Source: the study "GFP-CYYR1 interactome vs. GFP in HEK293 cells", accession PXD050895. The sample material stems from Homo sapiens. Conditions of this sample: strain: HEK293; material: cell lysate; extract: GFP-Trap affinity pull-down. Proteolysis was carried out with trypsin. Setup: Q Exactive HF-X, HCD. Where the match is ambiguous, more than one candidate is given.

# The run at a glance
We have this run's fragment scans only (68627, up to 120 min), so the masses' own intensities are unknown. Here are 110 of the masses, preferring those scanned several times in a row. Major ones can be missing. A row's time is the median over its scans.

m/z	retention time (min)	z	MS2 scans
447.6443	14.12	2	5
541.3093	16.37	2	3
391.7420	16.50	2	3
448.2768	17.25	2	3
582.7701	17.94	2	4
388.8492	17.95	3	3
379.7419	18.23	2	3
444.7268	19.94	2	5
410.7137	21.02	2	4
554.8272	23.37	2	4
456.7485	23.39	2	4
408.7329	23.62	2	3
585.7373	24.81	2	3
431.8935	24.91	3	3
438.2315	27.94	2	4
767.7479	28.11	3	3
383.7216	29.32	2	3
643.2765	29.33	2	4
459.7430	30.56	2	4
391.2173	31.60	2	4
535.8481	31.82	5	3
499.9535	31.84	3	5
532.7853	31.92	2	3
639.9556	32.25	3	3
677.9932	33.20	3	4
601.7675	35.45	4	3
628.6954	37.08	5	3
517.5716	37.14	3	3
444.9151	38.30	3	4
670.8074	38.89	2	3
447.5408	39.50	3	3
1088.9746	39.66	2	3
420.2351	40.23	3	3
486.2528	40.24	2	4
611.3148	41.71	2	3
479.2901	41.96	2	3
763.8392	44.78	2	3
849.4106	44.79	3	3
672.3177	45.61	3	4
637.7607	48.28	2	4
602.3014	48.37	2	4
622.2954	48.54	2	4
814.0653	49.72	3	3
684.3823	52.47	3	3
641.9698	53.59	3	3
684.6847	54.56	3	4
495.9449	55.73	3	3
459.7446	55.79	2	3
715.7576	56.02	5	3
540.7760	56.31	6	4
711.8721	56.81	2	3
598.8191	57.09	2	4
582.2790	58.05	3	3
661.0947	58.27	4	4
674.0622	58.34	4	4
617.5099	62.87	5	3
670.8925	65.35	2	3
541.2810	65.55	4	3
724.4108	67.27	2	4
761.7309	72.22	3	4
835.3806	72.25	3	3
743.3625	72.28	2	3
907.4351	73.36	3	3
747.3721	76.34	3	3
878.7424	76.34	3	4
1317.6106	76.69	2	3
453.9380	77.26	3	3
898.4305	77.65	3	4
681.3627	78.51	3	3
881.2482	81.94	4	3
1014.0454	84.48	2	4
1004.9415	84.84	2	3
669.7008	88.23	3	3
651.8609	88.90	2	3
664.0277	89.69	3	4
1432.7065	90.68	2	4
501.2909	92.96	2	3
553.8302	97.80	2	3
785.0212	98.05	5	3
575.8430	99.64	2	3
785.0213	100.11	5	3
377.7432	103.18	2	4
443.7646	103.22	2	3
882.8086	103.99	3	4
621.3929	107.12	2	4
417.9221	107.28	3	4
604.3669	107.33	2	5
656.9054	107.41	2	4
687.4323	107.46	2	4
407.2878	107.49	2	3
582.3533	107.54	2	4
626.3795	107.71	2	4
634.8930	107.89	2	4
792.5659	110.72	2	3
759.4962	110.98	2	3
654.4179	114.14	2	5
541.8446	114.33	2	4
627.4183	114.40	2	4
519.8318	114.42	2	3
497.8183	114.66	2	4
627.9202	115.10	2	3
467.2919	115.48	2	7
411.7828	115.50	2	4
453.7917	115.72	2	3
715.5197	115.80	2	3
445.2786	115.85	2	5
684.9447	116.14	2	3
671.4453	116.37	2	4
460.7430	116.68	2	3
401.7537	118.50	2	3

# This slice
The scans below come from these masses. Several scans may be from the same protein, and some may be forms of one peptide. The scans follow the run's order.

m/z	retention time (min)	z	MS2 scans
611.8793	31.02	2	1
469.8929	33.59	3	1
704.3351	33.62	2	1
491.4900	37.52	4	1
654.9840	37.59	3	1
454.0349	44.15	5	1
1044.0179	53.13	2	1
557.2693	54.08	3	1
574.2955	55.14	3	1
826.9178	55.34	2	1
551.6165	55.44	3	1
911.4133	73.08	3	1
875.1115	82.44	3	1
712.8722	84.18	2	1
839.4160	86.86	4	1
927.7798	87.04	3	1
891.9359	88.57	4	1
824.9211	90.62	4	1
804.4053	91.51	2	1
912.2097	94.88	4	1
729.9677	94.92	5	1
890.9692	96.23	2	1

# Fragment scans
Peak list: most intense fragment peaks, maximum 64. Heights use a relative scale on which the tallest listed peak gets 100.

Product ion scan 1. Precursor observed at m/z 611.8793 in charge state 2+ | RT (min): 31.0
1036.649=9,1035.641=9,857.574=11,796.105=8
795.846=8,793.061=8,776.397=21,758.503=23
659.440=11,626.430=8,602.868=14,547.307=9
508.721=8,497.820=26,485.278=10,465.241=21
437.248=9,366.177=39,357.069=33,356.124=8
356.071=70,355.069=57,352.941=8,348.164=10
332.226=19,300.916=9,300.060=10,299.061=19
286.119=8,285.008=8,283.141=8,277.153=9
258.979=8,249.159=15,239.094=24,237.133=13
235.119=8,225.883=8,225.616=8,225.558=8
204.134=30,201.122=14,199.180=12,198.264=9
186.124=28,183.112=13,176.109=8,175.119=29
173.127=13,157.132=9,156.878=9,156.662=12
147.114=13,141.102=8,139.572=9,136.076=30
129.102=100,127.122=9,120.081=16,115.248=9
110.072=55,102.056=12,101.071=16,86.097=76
Peptide: LDHVVTIIKGK
Reliability: confident
Next best: none
Source protein: Protein arginine N-methyltransferase 1 (PRMT1, Q99873)
Peak identities: 86.097 (L/I immonium), 110.072 (H immonium), 129.102 (y1-H2O), 147.114 (y1), 186.124 (y2-H2O), 201.122 (a2), 204.134 (y2), 332.226 (y3), 348.164 (b3-H2O), 366.177 (b3), 437.248 (a4), 465.241 (b4), 497.820 (y9++), 602.868 (p-H2O++), 659.440 (y6), 758.503 (y7), 857.574 (y8)

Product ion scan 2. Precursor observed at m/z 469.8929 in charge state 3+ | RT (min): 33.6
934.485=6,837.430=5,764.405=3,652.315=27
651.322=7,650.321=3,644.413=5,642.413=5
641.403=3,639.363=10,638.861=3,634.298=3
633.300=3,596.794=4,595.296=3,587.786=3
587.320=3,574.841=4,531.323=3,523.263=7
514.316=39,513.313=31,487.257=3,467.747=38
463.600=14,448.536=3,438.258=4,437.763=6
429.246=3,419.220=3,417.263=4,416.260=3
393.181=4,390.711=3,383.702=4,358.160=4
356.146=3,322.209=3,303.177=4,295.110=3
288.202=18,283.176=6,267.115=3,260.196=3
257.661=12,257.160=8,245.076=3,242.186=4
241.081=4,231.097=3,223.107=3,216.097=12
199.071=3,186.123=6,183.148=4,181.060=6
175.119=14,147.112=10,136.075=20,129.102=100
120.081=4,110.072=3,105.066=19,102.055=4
Peptide: SQEEPGKGSFWR
Reliability: confident
Next best: none
Source protein: Forkhead box protein K1 (FOXK1, P85037) (or a close relative)
Peak identities: 102.055 (E immonium), 120.081 (F immonium), 175.119 (y1), 199.071 (b2-NH3), 216.097 (b2), 283.176 (internal PGK), 356.146 (internal EEP), 390.711 (y6++), 419.220 (y7++), 467.747 (y8++), 523.263 (y9-H2O++), 587.786 (y10-H2O++), 595.296 (y4), 596.794 (y10++), 652.315 (y5), 837.430 (y7), 934.485 (y8)

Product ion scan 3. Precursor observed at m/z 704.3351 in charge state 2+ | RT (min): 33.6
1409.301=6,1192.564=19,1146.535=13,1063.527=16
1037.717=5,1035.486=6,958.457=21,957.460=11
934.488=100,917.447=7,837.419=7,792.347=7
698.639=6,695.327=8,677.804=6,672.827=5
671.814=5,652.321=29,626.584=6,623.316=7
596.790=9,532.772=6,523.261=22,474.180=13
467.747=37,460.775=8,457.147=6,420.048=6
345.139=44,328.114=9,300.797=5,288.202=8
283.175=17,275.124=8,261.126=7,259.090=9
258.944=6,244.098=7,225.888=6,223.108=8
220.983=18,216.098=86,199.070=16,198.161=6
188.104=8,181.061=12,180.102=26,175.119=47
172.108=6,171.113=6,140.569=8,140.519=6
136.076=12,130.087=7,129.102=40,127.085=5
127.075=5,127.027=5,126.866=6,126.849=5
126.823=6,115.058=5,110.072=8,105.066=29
Same neutral mass as scan 2, in a different charge state and at about the same time. Recurring here: scan 2's b2, y1, y5, y8, y8++ and y10++.
Peptide: SQEEPGKGSFWR
Reliability: fairly confident
Next best: none
Source protein: Forkhead box protein K1 (FOXK1, P85037) (or a close relative)
Peak identities: 175.119 (y1), 188.104 (a2), 199.070 (b2-NH3), 216.098 (b2), 259.090 (internal EE), 283.175 (internal PGK), 328.114 (b3-NH3), 345.139 (b3), 467.747 (y8++), 474.180 (b4), 523.261 (y9-H2O++), 596.790 (y10++), 652.321 (y5), 695.327 (p-H2O++), 934.488 (y8), 1063.527 (y9), 1192.564 (y10)

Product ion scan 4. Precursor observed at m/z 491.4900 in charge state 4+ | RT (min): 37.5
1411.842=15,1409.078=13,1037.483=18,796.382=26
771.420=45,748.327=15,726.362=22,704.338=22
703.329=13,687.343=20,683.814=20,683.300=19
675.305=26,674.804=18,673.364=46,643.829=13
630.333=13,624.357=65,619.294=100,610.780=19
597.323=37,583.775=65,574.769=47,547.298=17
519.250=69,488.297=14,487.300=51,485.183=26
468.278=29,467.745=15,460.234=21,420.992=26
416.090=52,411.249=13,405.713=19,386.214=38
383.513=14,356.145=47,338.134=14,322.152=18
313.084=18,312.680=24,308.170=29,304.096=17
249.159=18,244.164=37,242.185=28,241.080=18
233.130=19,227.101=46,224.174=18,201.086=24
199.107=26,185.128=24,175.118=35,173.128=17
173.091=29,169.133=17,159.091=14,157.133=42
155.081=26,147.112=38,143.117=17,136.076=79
Peptide: KLPEEEAECYFHSRPK
Reliability: confident
Next best: none
Source protein: Pyridoxine-5'-phosphate oxidase (PNPO, Q9NVS9)
Peak identities: 136.076 (Y immonium), 147.112 (y1), 173.091 (internal EA-CO), 199.107 (internal PE-CO), 201.086 (internal EA), 224.174 (b2-H2O), 227.101 (internal PE), 242.185 (b2), 244.164 (y2), 304.096 (internal AEC), 312.680 (y5++), 338.134 (internal PEE-H2O), 356.145 (internal PEE), 386.214 (y6++), 467.745 (y7++), 468.278 (b4), 485.183 (internal PEEE), 487.300 (y4), 519.250 (y8++), 574.769 (y9-H2O++), 583.775 (y9++), 597.323 (b5), 610.780 (y10-NH3++), 619.294 (y10++), 624.357 (y5), 674.804 (y11-H2O++), 675.305 (y11-NH3++), 683.814 (y11++), 726.362 (b6), 748.327 (y12++), 771.420 (y6), 1037.483 (y8)

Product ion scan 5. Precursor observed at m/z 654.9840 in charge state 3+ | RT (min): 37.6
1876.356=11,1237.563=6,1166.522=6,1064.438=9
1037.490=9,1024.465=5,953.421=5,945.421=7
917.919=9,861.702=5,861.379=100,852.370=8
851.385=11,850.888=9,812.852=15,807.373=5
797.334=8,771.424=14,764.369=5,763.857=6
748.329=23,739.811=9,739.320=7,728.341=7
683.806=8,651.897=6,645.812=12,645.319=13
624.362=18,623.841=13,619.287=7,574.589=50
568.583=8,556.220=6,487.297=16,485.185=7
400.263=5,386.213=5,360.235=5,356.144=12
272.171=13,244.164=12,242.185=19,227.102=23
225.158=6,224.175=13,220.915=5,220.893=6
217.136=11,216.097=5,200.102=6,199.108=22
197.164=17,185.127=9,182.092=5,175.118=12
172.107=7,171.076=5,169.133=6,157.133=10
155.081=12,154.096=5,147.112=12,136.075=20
The same neutral mass as scan 4, at another charge and at about the same time. The peaks in common include scan 4's y4, y5, y6, y6++, y8, y10++, y11++ and y12++.
Peptide: KLPEEEAECYFHSRPK
Reliability: confident
Next best: none
Source protein: Pyridoxine-5'-phosphate oxidase (PNPO, Q9NVS9)
Peak identities: 136.075 (Y immonium), 147.112 (y1), 199.108 (internal PE-CO), 224.175 (b2-H2O), 225.158 (b2-NH3), 227.102 (internal PE), 242.185 (b2), 244.164 (y2), 356.144 (internal PEE), 386.213 (y6++), 400.263 (y3), 485.185 (internal PEEE), 487.297 (y4), 556.220 (internal PEEEA), 574.589 (y14+++), 619.287 (y10++), 624.362 (y5), 683.806 (y11++), 739.320 (y12-H2O++), 739.811 (y12-NH3++), 748.329 (y12++), 771.424 (y6), 812.852 (y13++), 851.385 (b14-H2O++), 852.370 (y14-H2O++), 861.379 (y14++), 917.919 (y15++), 1037.490 (y8), 1166.522 (y9), 1237.563 (y10)

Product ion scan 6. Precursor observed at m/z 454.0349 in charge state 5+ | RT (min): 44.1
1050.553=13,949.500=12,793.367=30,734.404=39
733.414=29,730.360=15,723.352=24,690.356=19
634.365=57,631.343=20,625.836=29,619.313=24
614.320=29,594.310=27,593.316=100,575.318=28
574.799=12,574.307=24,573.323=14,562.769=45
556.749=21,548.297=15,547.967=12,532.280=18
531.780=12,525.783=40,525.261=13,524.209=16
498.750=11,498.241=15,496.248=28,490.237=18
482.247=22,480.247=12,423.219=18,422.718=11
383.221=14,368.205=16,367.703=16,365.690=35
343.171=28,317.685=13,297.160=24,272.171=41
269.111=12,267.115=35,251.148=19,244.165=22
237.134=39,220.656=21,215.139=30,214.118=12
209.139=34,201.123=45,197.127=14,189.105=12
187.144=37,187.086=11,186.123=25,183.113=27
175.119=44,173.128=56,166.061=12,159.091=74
Peptide: HVGDDTTRLEIWIHPSHPR
Reliability: confident
Next best: none
Source protein: Telomerase-binding protein EST1A (SMG6, Q86US8)
Peak identities: 159.091 (W immonium), 175.119 (y1), 209.139 (a2), 237.134 (b2), 272.171 (y2), 297.160 (y5++), 365.690 (y6++), 498.241 (b9++), 524.209 (b5), 547.967 (y13+++), 548.297 (y13+++ 13C), 562.769 (b10++), 593.316 (y5), 619.313 (b11++)

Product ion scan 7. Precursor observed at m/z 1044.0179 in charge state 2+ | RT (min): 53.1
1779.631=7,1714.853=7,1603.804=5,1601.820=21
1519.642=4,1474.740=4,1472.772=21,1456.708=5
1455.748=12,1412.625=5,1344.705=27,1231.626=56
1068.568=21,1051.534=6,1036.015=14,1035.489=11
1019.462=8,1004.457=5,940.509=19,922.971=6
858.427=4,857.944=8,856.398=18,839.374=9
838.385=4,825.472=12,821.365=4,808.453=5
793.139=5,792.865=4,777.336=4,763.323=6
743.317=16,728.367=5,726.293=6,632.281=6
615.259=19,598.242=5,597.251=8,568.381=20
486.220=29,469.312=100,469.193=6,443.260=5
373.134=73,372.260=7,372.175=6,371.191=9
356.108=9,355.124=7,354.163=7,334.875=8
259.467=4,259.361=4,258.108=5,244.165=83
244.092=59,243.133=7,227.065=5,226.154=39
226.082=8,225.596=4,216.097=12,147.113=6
Peptide: NEELEQLYQDQEVPKPK
Reliability: confident
Next best: none
Source protein: Pyridoxine-5'-phosphate oxidase (PNPO, Q9NVS9)
Peak identities: 147.113 (y1), 216.097 (a2), 226.082 (b2-H2O), 226.154 (y2-H2O), 227.065 (b2-NH3), 243.133 (internal EL), 244.092 (b2), 244.165 (y2), 258.108 (internal EQ), 354.163 (internal EEL-H2O), 355.124 (b3-H2O), 356.108 (b3-NH3), 371.191 (internal LEQ), 372.175 (internal EEL), 372.260 (y3), 373.134 (b3), 469.193 (b4-NH3), 469.312 (y4), 486.220 (b4), 568.381 (y5), 597.251 (b5-H2O), 598.242 (b5-NH3), 615.259 (b5), 726.293 (b6-NH3), 728.367 (y12-NH3++), 743.317 (b6), 808.453 (y7-NH3), 825.472 (y7), 838.385 (b7-H2O), 839.374 (b7-NH3), 856.398 (b7), 857.944 (y14++), 940.509 (y8), 1019.462 (b8), 1035.489 (p-NH3++), 1051.534 (y9-NH3), 1068.568 (y9), 1231.626 (y10), 1344.705 (y11), 1455.748 (y12-NH3), 1472.772 (y12), 1519.642 (b12), 1601.820 (y13)

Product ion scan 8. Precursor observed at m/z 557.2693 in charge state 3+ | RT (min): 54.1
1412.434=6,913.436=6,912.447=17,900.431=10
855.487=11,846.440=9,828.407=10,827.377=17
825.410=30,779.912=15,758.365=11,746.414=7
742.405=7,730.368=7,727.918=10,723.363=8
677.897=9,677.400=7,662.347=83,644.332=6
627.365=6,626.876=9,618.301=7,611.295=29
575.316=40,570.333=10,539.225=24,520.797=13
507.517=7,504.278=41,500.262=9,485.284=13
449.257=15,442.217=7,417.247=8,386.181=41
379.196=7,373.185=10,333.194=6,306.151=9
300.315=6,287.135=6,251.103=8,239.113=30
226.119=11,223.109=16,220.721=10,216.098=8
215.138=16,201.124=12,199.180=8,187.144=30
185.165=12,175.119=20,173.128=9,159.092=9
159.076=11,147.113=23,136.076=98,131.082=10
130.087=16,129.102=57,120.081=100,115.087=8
Peptide: THFPQFSYSASIRE
Reliability: confident
Next best: none
Source protein: RAC-beta serine/threonine-protein kinase (AKT2, P31751)
Peak identities: 120.081 (F immonium), 131.082 (internal SA-CO), 136.076 (Y immonium), 159.076 (internal SA), 173.128 (internal SI-CO), 201.124 (internal SI), 223.109 (internal SY-CO), 226.119 (internal PQ), 239.113 (b2), 251.103 (internal SY), 287.135 (y2-NH3), 306.151 (b5++), 373.185 (internal FPQ), 386.181 (b3), 417.247 (y3), 504.278 (y4), 575.316 (y5), 611.295 (b5), 644.332 (y6-H2O), 662.347 (y6), 730.368 (a6), 758.365 (b6), 825.410 (y7), 827.377 (b7-H2O), 912.447 (y8)

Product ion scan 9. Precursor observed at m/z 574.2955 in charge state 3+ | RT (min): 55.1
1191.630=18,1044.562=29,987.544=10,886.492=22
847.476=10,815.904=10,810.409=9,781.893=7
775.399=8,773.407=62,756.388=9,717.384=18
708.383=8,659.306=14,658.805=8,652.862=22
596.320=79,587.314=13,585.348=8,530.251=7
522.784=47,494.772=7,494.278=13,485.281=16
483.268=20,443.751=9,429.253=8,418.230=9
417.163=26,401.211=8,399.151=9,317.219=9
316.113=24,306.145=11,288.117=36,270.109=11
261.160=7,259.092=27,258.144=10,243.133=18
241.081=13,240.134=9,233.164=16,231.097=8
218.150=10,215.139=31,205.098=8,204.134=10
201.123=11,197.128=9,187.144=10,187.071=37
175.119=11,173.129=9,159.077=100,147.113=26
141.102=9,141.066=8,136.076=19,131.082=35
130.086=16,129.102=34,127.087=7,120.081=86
Peptide: TGEEIFGTIGMRPNAK
Reliability: confident
Next best: none
Source protein: Protein arginine N-methyltransferase 1 (PRMT1, Q99873)
Peak identities: 120.081 (F immonium), 129.102 (y1-H2O), 130.086 (y1-NH3), 131.082 (a2), 141.066 (b2-H2O), 147.113 (y1), 159.077 (b2), 187.071 (internal GE), 187.144 (internal TI-CO), 197.128 (internal TI-H2O), 201.123 (y2-NH3), 205.098 (internal FG), 215.139 (internal TI), 218.150 (y2), 231.097 (internal EE-CO), 233.164 (internal IF-CO), 241.081 (internal EE-H2O), 243.133 (internal EI), 259.092 (internal EE), 261.160 (internal IF), 270.109 (b3-H2O), 288.117 (b3), 306.145 (internal FGT), 316.113 (internal GEE), 399.151 (b4-H2O), 417.163 (b4), 443.751 (y8++), 494.278 (y9++), 522.784 (y10++), 530.251 (b5), 585.348 (y5), 587.314 (y11-H2O++), 596.320 (y11++), 652.862 (y12++), 659.306 (b6-H2O), 708.383 (y13-H2O++), 717.384 (y13++), 756.388 (y7-NH3), 773.407 (y7), 810.409 (y15++), 886.492 (y8), 987.544 (y9), 1044.562 (y10), 1191.630 (y11)

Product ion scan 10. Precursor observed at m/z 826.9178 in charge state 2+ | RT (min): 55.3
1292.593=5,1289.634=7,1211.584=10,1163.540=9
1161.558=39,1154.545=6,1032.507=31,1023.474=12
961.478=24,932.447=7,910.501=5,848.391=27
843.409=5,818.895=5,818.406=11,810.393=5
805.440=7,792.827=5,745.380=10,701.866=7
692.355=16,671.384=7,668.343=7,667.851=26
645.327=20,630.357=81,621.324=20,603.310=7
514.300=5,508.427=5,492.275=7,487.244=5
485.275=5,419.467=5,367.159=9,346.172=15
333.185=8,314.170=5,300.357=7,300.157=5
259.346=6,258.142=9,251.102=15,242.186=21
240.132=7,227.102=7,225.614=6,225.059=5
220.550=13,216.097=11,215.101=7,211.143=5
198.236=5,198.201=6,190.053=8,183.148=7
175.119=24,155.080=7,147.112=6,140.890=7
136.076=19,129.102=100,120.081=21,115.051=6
Peptide: YSLKEALCDPTVASR
Reliability: confident
Next best: none
Source protein: Protein pelota homolog (PELO, Q9BRX2)
Peak identities: 136.076 (Y immonium), 175.119 (y1), 240.132 (internal KE-H2O), 242.186 (internal LK), 251.102 (b2), 258.142 (internal KE), 314.170 (internal EAL), 333.185 (y3), 346.172 (b3-H2O), 492.275 (b4), 603.310 (b5-H2O), 621.324 (b5), 630.357 (y6), 645.327 (y12++), 692.355 (b6), 701.866 (y13++), 745.380 (y7), 805.440 (b7), 818.406 (p-NH3++), 848.391 (y8), 961.478 (y9), 1023.474 (b9), 1032.507 (y10), 1161.558 (y11), 1289.634 (y12)

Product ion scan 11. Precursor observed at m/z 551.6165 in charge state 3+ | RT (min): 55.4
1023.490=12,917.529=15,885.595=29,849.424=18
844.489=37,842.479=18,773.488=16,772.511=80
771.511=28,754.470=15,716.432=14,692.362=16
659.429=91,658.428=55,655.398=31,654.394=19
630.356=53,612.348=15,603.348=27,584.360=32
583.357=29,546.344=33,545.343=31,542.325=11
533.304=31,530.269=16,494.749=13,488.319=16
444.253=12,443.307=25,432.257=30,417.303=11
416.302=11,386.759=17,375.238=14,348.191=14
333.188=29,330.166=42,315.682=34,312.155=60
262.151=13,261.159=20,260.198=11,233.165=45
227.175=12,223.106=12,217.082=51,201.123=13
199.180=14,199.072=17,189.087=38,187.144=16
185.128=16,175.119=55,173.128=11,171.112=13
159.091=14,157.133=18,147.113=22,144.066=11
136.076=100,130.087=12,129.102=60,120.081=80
The same neutral mass as scan 10, in a different charge state and at about the same time. Shared peaks include scan 10's b6, b9, y1, y3 and y6.
Peptide: YSLKEALCDPTVASR
Reliability: confident
Next best: none
Source protein: Protein pelota homolog (PELO, Q9BRX2)
Peak identities: 136.076 (Y immonium), 175.119 (y1), 223.106 (a2), 262.151 (y2), 315.682 (y6++), 333.188 (y3), 432.257 (y4), 533.304 (y5), 612.348 (y6-H2O), 630.356 (y6), 692.362 (b6), 1023.490 (b9)

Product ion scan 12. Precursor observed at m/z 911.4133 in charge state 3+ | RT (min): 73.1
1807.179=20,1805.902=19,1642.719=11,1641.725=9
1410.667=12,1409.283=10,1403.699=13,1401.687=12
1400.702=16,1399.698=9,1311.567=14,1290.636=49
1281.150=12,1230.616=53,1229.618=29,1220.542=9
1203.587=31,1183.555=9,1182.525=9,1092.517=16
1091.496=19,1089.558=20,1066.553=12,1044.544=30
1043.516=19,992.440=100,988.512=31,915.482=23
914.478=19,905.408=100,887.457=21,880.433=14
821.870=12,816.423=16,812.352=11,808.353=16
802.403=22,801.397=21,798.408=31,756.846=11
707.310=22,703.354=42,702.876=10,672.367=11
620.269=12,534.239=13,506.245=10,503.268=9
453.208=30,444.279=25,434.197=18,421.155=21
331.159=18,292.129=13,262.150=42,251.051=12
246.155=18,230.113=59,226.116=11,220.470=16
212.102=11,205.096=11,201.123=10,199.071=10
Peptide: TQTPQLHFLDTDDEVSPTSWGDSR
Reliability: fairly confident
Next best: none
Source protein: Telomerase-binding protein EST1A (SMG6, Q86US8)
Peak identities: 212.102 (b2-H2O), 230.113 (b2), 262.150 (y2), 331.159 (b3), 434.197 (y4), 453.208 (y8++), 620.269 (y5), 707.310 (y6), 756.846 (b13++), 808.353 (y7), 812.352 (b14-H2O++), 905.408 (y8), 992.440 (y9), 1066.553 (b9), 1091.496 (y10), 1220.542 (y11), 1641.725 (b14), 1642.719 (b14 13C)

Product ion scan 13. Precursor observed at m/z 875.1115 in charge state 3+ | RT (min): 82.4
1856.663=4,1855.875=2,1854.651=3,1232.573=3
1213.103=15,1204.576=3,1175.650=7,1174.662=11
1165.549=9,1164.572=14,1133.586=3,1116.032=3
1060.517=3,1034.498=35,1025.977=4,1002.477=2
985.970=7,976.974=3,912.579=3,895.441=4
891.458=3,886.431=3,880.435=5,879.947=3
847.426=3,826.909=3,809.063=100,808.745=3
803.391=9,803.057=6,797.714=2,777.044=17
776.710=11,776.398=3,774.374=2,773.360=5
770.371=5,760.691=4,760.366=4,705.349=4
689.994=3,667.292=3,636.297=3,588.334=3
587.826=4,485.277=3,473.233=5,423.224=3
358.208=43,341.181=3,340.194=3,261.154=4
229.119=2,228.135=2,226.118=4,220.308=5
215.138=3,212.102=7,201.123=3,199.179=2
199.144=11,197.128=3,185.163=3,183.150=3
Peptide: VVPPLDEDGRSLLSQMLHYDPNK
Reliability: confident
Next best: none
Source protein: Cyclin-dependent kinase 2 (CDK2, P24941)
Peak identities: 199.144 (b2), 261.154 (y2), 340.194 (y3-H2O), 341.181 (y3-NH3), 358.208 (y3), 423.224 (internal PPLD), 473.233 (y4), 636.297 (y5), 667.292 (internal PPLDED), 773.360 (y6), 776.710 (y20+++), 777.044 (y20+++ 13C), 809.063 (y21+++), 847.426 (b8-H2O), 879.947 (y15++), 886.431 (y7), 1116.032 (y19++), 1164.572 (y20++), 1204.576 (y21-NH3++), 1213.103 (y21++), 1232.573 (y10), 1855.875 (y16-H2O)

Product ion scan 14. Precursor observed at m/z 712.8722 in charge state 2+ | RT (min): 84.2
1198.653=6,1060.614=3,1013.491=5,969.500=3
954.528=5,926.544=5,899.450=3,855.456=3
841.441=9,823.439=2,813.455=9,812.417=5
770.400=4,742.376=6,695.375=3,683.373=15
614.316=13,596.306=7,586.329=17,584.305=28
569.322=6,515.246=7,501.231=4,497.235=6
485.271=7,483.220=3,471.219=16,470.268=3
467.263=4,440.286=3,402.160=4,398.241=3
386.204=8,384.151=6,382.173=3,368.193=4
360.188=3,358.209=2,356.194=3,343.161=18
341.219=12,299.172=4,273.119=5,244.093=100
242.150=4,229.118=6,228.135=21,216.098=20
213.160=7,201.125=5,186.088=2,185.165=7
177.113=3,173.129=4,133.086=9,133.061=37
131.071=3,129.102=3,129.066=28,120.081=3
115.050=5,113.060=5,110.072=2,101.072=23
Peptide: VLQDLSSKTYDR
Reliability: fairly confident
Next best: none
Source protein: Ewing's tumor-associated antigen 1 (ETAA1, Q9NY74)
Peak identities: 101.072 (Q immonium), 185.165 (a2), 213.160 (b2), 273.119 (y2-NH3), 341.219 (b3), 569.322 (b5), 954.528 (b9-H2O), 969.500 (y8)

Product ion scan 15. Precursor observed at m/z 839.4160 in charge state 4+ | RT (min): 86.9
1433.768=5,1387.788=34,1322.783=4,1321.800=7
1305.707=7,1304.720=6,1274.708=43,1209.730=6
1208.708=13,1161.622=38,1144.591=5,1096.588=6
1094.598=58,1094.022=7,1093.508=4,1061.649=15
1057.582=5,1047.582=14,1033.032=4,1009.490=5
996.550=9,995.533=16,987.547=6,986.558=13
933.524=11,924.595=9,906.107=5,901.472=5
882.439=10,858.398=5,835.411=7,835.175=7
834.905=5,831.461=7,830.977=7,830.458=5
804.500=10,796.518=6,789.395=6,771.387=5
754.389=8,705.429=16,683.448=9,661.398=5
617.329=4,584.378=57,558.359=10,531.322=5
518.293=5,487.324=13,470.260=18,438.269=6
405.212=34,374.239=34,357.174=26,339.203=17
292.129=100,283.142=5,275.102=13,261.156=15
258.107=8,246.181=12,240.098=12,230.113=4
Peptide: QTVFYMEDYLTVKTGEEIFGTIGM[Oxidation]RPNAK
Reliability: tentative
Next best: none
Source protein: Protein arginine N-methyltransferase 1 (PRMT1, Q99873), if the peptide is right
Peak identities: 230.113 (b2), 789.395 (y7), 834.905 (p-H2O++++), 906.107 (y24+++), 996.550 (y10-CH4SO), 1009.490 (y26+++), 1033.032 (y19++)
Likely also present: YQILNNEVFAILNK, charge 2, m/z 839.96; its peaks: 261.156 (y2), 292.129 (b2), 374.239 (y3), 405.212 (b3), 518.293 (b4), 558.359 (y5), 1161.622 (y10), 1387.788 (y12)

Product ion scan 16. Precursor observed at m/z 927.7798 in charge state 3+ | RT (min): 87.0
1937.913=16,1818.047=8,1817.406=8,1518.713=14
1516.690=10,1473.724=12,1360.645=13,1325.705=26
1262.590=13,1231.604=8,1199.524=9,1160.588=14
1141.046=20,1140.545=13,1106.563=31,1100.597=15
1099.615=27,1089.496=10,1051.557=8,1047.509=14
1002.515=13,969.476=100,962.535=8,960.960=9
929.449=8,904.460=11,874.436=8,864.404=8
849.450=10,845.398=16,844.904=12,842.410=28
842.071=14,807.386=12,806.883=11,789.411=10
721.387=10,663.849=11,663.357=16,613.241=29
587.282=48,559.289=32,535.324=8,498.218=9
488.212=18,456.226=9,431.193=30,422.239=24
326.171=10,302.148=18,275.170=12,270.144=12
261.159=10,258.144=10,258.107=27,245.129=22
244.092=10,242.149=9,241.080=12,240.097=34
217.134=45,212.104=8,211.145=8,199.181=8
Peptide: EQPFGEGVPLDGDDPEHIQWIFQK
Reliability: confident
Next best: none
Source protein: NEDD8-activating enzyme E1 catalytic subunit (UBA3, Q8TBC4)
Peak identities: 240.097 (b2-H2O), 241.080 (b2-NH3), 244.092 (internal GEG), 258.107 (b2), 258.144 (y2-NH3), 275.170 (y2), 302.148 (internal PFG), 326.171 (internal PLD), 422.239 (y3), 431.193 (internal PFGE), 488.212 (internal PFGEG), 498.218 (internal PLDGD), 535.324 (y4), 587.282 (internal PFGEGV), 613.241 (internal PLDGDD), 663.357 (y10++), 806.883 (y13++), 807.386 (y13++ 13C), 842.071 (y22+++), 842.410 (y22+++ 13C), 849.450 (y6), 864.404 (y14++), 960.960 (y16-NH3++), 962.535 (y7), 969.476 (y16++), 1047.509 (y18++), 1099.615 (y8), 1140.545 (y20++), 1141.046 (y20++ 13C), 1262.590 (y22++), 1325.705 (y10), 1937.913 (y16)

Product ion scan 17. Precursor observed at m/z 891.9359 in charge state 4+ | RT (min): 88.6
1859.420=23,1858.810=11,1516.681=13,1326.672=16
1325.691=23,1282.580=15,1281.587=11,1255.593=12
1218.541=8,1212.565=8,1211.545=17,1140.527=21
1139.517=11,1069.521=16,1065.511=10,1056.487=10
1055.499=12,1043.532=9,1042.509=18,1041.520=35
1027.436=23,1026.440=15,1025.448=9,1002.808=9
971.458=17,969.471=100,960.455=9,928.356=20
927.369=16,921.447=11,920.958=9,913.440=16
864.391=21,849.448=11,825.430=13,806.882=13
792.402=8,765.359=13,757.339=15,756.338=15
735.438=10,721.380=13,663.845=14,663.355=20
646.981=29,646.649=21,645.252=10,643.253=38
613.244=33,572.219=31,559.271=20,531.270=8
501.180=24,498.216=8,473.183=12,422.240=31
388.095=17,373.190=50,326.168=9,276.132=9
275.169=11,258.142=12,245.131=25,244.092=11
Against scan 16, the neutral mass is about 783.40 Da heavier. Recurring here: that scan's y2, y3, y6, y10, y10++, y13++, y14++ and y16++. Shifted by that mass: scan 16's b2 to 1041.520 (b8 here).
Peptide: MLQWPKEQPFGEGVPLDGDDPEHIQWIFQK
Reliability: fairly confident
Next best: none
Source protein: NEDD8-activating enzyme E1 catalytic subunit (UBA3, Q8TBC4)
Peak identities: 244.092 (internal GEG), 245.131 (b2), 258.142 (y2-NH3), 275.169 (y2), 326.168 (internal PLD), 373.190 (b3), 422.240 (y3), 498.216 (internal PLDGD), 531.270 (a4), 559.271 (b4), 613.244 (internal PLDGDD), 646.649 (y16+++), 646.981 (y16+++ 13C), 663.355 (y10++), 806.882 (y13++), 849.448 (y6), 864.391 (y14++), 920.958 (y15++), 960.455 (y16-H2O++), 969.471 (y16++), 1002.808 (y26+++), 1041.520 (b8), 1325.691 (y10)

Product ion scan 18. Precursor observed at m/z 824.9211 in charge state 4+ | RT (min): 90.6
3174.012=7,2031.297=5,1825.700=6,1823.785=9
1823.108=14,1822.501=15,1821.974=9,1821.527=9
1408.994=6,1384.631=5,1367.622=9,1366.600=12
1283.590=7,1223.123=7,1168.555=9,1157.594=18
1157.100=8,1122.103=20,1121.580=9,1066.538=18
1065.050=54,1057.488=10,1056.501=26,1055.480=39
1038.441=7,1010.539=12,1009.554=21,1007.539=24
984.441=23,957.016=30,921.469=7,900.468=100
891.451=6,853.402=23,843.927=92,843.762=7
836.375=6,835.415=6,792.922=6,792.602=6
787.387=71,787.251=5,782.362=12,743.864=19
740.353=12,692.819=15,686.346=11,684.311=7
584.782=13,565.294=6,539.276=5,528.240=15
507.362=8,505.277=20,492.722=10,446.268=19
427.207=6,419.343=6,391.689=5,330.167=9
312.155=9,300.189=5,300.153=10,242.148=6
Peptide: [Gln->pyro-Glu]-QVEKANEAMAIDTLLISDELFRHQDVATR
Reliability: confident
Next best: none
Source protein: Protein pelota homolog (PELO, Q9BRX2)
Peak identities: 300.153 (internal AID), 312.155 (a3), 330.167 (internal IDT), 391.689 (b7++), 427.207 (b8++), 446.268 (y4), 492.722 (b9++), 528.240 (b10++), 539.276 (b5), 565.294 (y9++), 584.782 (b11++), 684.311 (b13-NH3++), 686.346 (y11++), 692.819 (b13++), 740.353 (b14-H2O++), 743.864 (y12++), 782.362 (b7), 787.387 (y13++), 835.415 (y14-NH3++), 836.375 (b8-NH3), 843.927 (y14++), 853.402 (b8), 891.451 (y15-H2O++), 900.468 (y15++), 957.016 (y16++), 984.441 (b9), 1007.539 (y17++), 1038.441 (b10-NH3), 1055.480 (b10), 1065.050 (y18++), 1121.580 (y19++), 1157.100 (y20++), 1157.594 (y20++ 13C), 1168.555 (b11), 1283.590 (b12), 1366.600 (b13-H2O), 1367.622 (b13-NH3), 1384.631 (b13)

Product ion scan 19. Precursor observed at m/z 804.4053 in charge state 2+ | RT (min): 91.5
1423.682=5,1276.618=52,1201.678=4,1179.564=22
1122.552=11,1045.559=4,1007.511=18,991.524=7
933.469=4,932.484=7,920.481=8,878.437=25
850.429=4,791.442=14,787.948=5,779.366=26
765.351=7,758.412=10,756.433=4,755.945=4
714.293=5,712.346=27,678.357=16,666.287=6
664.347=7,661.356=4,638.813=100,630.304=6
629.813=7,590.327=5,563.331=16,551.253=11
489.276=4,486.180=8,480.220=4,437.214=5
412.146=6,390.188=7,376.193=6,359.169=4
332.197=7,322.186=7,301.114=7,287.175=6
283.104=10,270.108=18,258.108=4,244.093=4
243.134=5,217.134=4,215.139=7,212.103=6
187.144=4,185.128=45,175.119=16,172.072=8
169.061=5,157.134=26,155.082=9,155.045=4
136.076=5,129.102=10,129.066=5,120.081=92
Peptide: ALFPGDSEIDQLFR
Reliability: confident
Next best: none
Source protein: Cyclin-dependent kinase 2 (CDK2, P24941) (or a close relative)
Peak identities: 120.081 (F immonium), 155.082 (internal PG), 157.134 (a2), 175.119 (y1), 185.128 (b2), 215.139 (internal EI-CO), 243.134 (internal EI), 244.093 (internal DQ), 270.108 (internal PGD), 322.186 (y2), 332.197 (b3), 486.180 (internal PGDSE), 563.331 (y4), 629.813 (y11-H2O++), 630.304 (y11-NH3++), 638.813 (y11++), 678.357 (y5), 712.346 (y12++), 791.442 (y6), 920.481 (y7), 1007.511 (y8), 1122.552 (y9), 1179.564 (y10), 1276.618 (y11), 1423.682 (y12)

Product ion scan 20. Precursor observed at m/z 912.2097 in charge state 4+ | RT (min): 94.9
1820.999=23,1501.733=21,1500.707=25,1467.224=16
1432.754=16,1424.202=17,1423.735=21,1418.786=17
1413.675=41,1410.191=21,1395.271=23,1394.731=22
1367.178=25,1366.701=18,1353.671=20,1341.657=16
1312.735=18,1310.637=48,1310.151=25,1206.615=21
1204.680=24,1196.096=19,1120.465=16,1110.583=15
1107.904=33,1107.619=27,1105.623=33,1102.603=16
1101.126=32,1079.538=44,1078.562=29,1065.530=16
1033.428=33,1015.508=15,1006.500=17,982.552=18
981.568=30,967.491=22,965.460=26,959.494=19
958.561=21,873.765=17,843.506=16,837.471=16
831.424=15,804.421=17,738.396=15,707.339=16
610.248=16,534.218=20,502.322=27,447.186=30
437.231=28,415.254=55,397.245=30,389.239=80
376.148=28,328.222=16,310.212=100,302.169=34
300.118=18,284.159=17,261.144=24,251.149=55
Peptide: IHWWENVYGFDMSCIKDVAIKEPLVDVVDPK
Reliability: tentative
Next best: none
Source protein: Protein arginine N-methyltransferase 1 (PRMT1, Q99873), if the peptide is right
Peak identities: 251.149 (b2), 437.231 (b3), 965.460 (b7), 981.568 (y9), 982.552 (y18-NH3++), 1110.583 (y10)
Likely also present: LTISPDYAYGATGHPGIIPPHATLVFDVELLKLE, charge 4, m/z 912.74; its peaks: 261.144 (y2), 328.222 (b3), 389.239 (y3), 415.254 (b4), 502.322 (y4), 1204.680 (y10), 1820.999 (y16)

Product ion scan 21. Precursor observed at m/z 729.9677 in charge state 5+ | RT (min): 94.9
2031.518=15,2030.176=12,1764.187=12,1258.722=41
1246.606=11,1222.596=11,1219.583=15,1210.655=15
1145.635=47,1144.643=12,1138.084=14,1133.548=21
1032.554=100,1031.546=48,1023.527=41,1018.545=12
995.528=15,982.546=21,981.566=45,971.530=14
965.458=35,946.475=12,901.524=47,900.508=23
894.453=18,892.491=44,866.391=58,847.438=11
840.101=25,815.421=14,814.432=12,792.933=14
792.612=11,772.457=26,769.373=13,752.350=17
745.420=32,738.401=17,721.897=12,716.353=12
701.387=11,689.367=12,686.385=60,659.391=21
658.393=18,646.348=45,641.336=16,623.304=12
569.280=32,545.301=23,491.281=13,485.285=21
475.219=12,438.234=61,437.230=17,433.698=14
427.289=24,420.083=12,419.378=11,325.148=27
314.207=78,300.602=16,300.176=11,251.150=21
Peptide: IHWWENVYGFDMSCIKDVAIKEPLVDVVDPK
Reliability: fairly confident
Next best: none
Source protein: Protein arginine N-methyltransferase 1 (PRMT1, Q99873)
Peak identities: 251.150 (b2), 433.698 (b6++), 437.230 (b3), 491.281 (y9++), 623.304 (b4), 752.350 (b5), 840.101 (y23+++), 866.391 (b6), 894.453 (y24+++), 965.458 (b7), 981.566 (y9), 982.546 (y18-NH3++)
Likely also present: TVLIMELINNVAK, charge 2, m/z 729.42; its peaks: 314.207 (b3), 427.289 (b4), 545.301 (y5), 900.508 (y8), 1031.546 (y9), 1144.643 (y10)

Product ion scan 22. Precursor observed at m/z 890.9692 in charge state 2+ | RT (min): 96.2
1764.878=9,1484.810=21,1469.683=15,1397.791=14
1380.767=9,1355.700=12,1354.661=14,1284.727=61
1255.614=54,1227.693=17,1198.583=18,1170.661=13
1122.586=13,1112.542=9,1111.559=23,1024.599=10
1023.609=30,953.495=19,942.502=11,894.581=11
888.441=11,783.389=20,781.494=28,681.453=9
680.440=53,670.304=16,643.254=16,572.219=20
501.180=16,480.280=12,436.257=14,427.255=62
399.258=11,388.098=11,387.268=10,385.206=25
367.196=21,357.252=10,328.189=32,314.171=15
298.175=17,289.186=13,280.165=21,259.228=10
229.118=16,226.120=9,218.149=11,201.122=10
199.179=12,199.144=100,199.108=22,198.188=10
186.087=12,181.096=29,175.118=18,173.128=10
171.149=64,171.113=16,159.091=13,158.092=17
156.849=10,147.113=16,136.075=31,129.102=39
Peptide: VVLDVGSGTGILCMFAAK
Reliability: confident
Next best: none
Source protein: Protein arginine N-methyltransferase 1 (PRMT1, Q99873)
Peak identities: 129.102 (y1-H2O), 147.113 (y1), 171.149 (a2), 199.144 (b2), 201.122 (y2-NH3), 218.149 (y2), 289.186 (y3), 328.189 (internal VLD), 385.206 (internal LDVG), 399.258 (a4), 427.255 (b4), 436.257 (y4), 670.304 (y6), 783.389 (y7), 953.495 (y9), 1111.559 (y11), 1198.583 (y12), 1255.614 (y13)

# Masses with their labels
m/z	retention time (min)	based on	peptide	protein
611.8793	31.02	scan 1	LDHVVTIIKGK	PRMT1
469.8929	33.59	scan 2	SQEEPGKGSFWR	FOXK1 (or a close relative)
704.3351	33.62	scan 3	SQEEPGKGSFWR	FOXK1 (or a close relative)
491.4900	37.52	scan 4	KLPEEEAECYFHSRPK	PNPO
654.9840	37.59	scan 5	KLPEEEAECYFHSRPK	PNPO
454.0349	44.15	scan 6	HVGDDTTRLEIWIHPSHPR	SMG6
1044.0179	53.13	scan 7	NEELEQLYQDQEVPKPK	PNPO
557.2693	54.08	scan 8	THFPQFSYSASIRE	AKT2
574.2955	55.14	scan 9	TGEEIFGTIGMRPNAK	PRMT1
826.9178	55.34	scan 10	YSLKEALCDPTVASR	PELO
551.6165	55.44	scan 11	YSLKEALCDPTVASR	PELO
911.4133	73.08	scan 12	TQTPQLHFLDTDDEVSPTSWGDSR	SMG6
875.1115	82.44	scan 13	VVPPLDEDGRSLLSQMLHYDPNK	CDK2
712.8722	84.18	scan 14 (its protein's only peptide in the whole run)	VLQDLSSKTYDR	ETAA1 (rests on one peptide)
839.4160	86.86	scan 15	QTVFYMEDYLTVKTGEEIFGTIGM[Oxidation]RPNAK (uncertain)	PRMT1, if the peptide is right
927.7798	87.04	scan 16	EQPFGEGVPLDGDDPEHIQWIFQK	UBA3
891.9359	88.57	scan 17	MLQWPKEQPFGEGVPLDGDDPEHIQWIFQK	UBA3
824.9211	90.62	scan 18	[Gln->pyro-Glu]-QVEKANEAMAIDTLLISDELFRHQDVATR	PELO
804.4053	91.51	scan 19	ALFPGDSEIDQLFR	CDK2 (or a close relative)
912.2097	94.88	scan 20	IHWWENVYGFDMSCIKDVAIKEPLVDVVDPK (uncertain)	PRMT1, if the peptide is right
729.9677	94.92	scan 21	IHWWENVYGFDMSCIKDVAIKEPLVDVVDPK	PRMT1
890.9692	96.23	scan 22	VVLDVGSGTGILCMFAAK	PRMT1

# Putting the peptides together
- Scans 1, 9, 21 and 22: 4 peptides of Protein arginine N-methyltransferase 1 (PRMT1, Q99873). These scans cover residues 91-108, 135-145, 213-243 and 327-342 of its 371 residues. Scans 15 and 20 may belong here too.
- Scans 4, 5 and 7: 2 peptides of Pyridoxine-5'-phosphate oxidase (PNPO, Q9NVS9). These scans cover residues 148-163 and 188-204 of its 261 residues.
- Scans 6 and 12: 2 peptides of Telomerase-binding protein EST1A (SMG6, Q86US8). These scans cover residues 469-492 and 845-863 of its 1419 residues.
- Scans 10, 11 and 18: 2 peptides of Protein pelota homolog (PELO, Q9BRX2). These scans cover residues 251-265 and 298-326 of its 385 residues.
- Scans 13 and 19: 2 peptides of Cyclin-dependent kinase 2 (CDK2, P24941). These scans cover residues 201-214 and 251-273 of its 298 residues. 1 of the peptides could also come from a close relative.
- Scans 16 and 17: 2 peptides of NEDD8-activating enzyme E1 catalytic subunit (UBA3, Q8TBC4). These scans cover residues 255-284 of its 463 residues.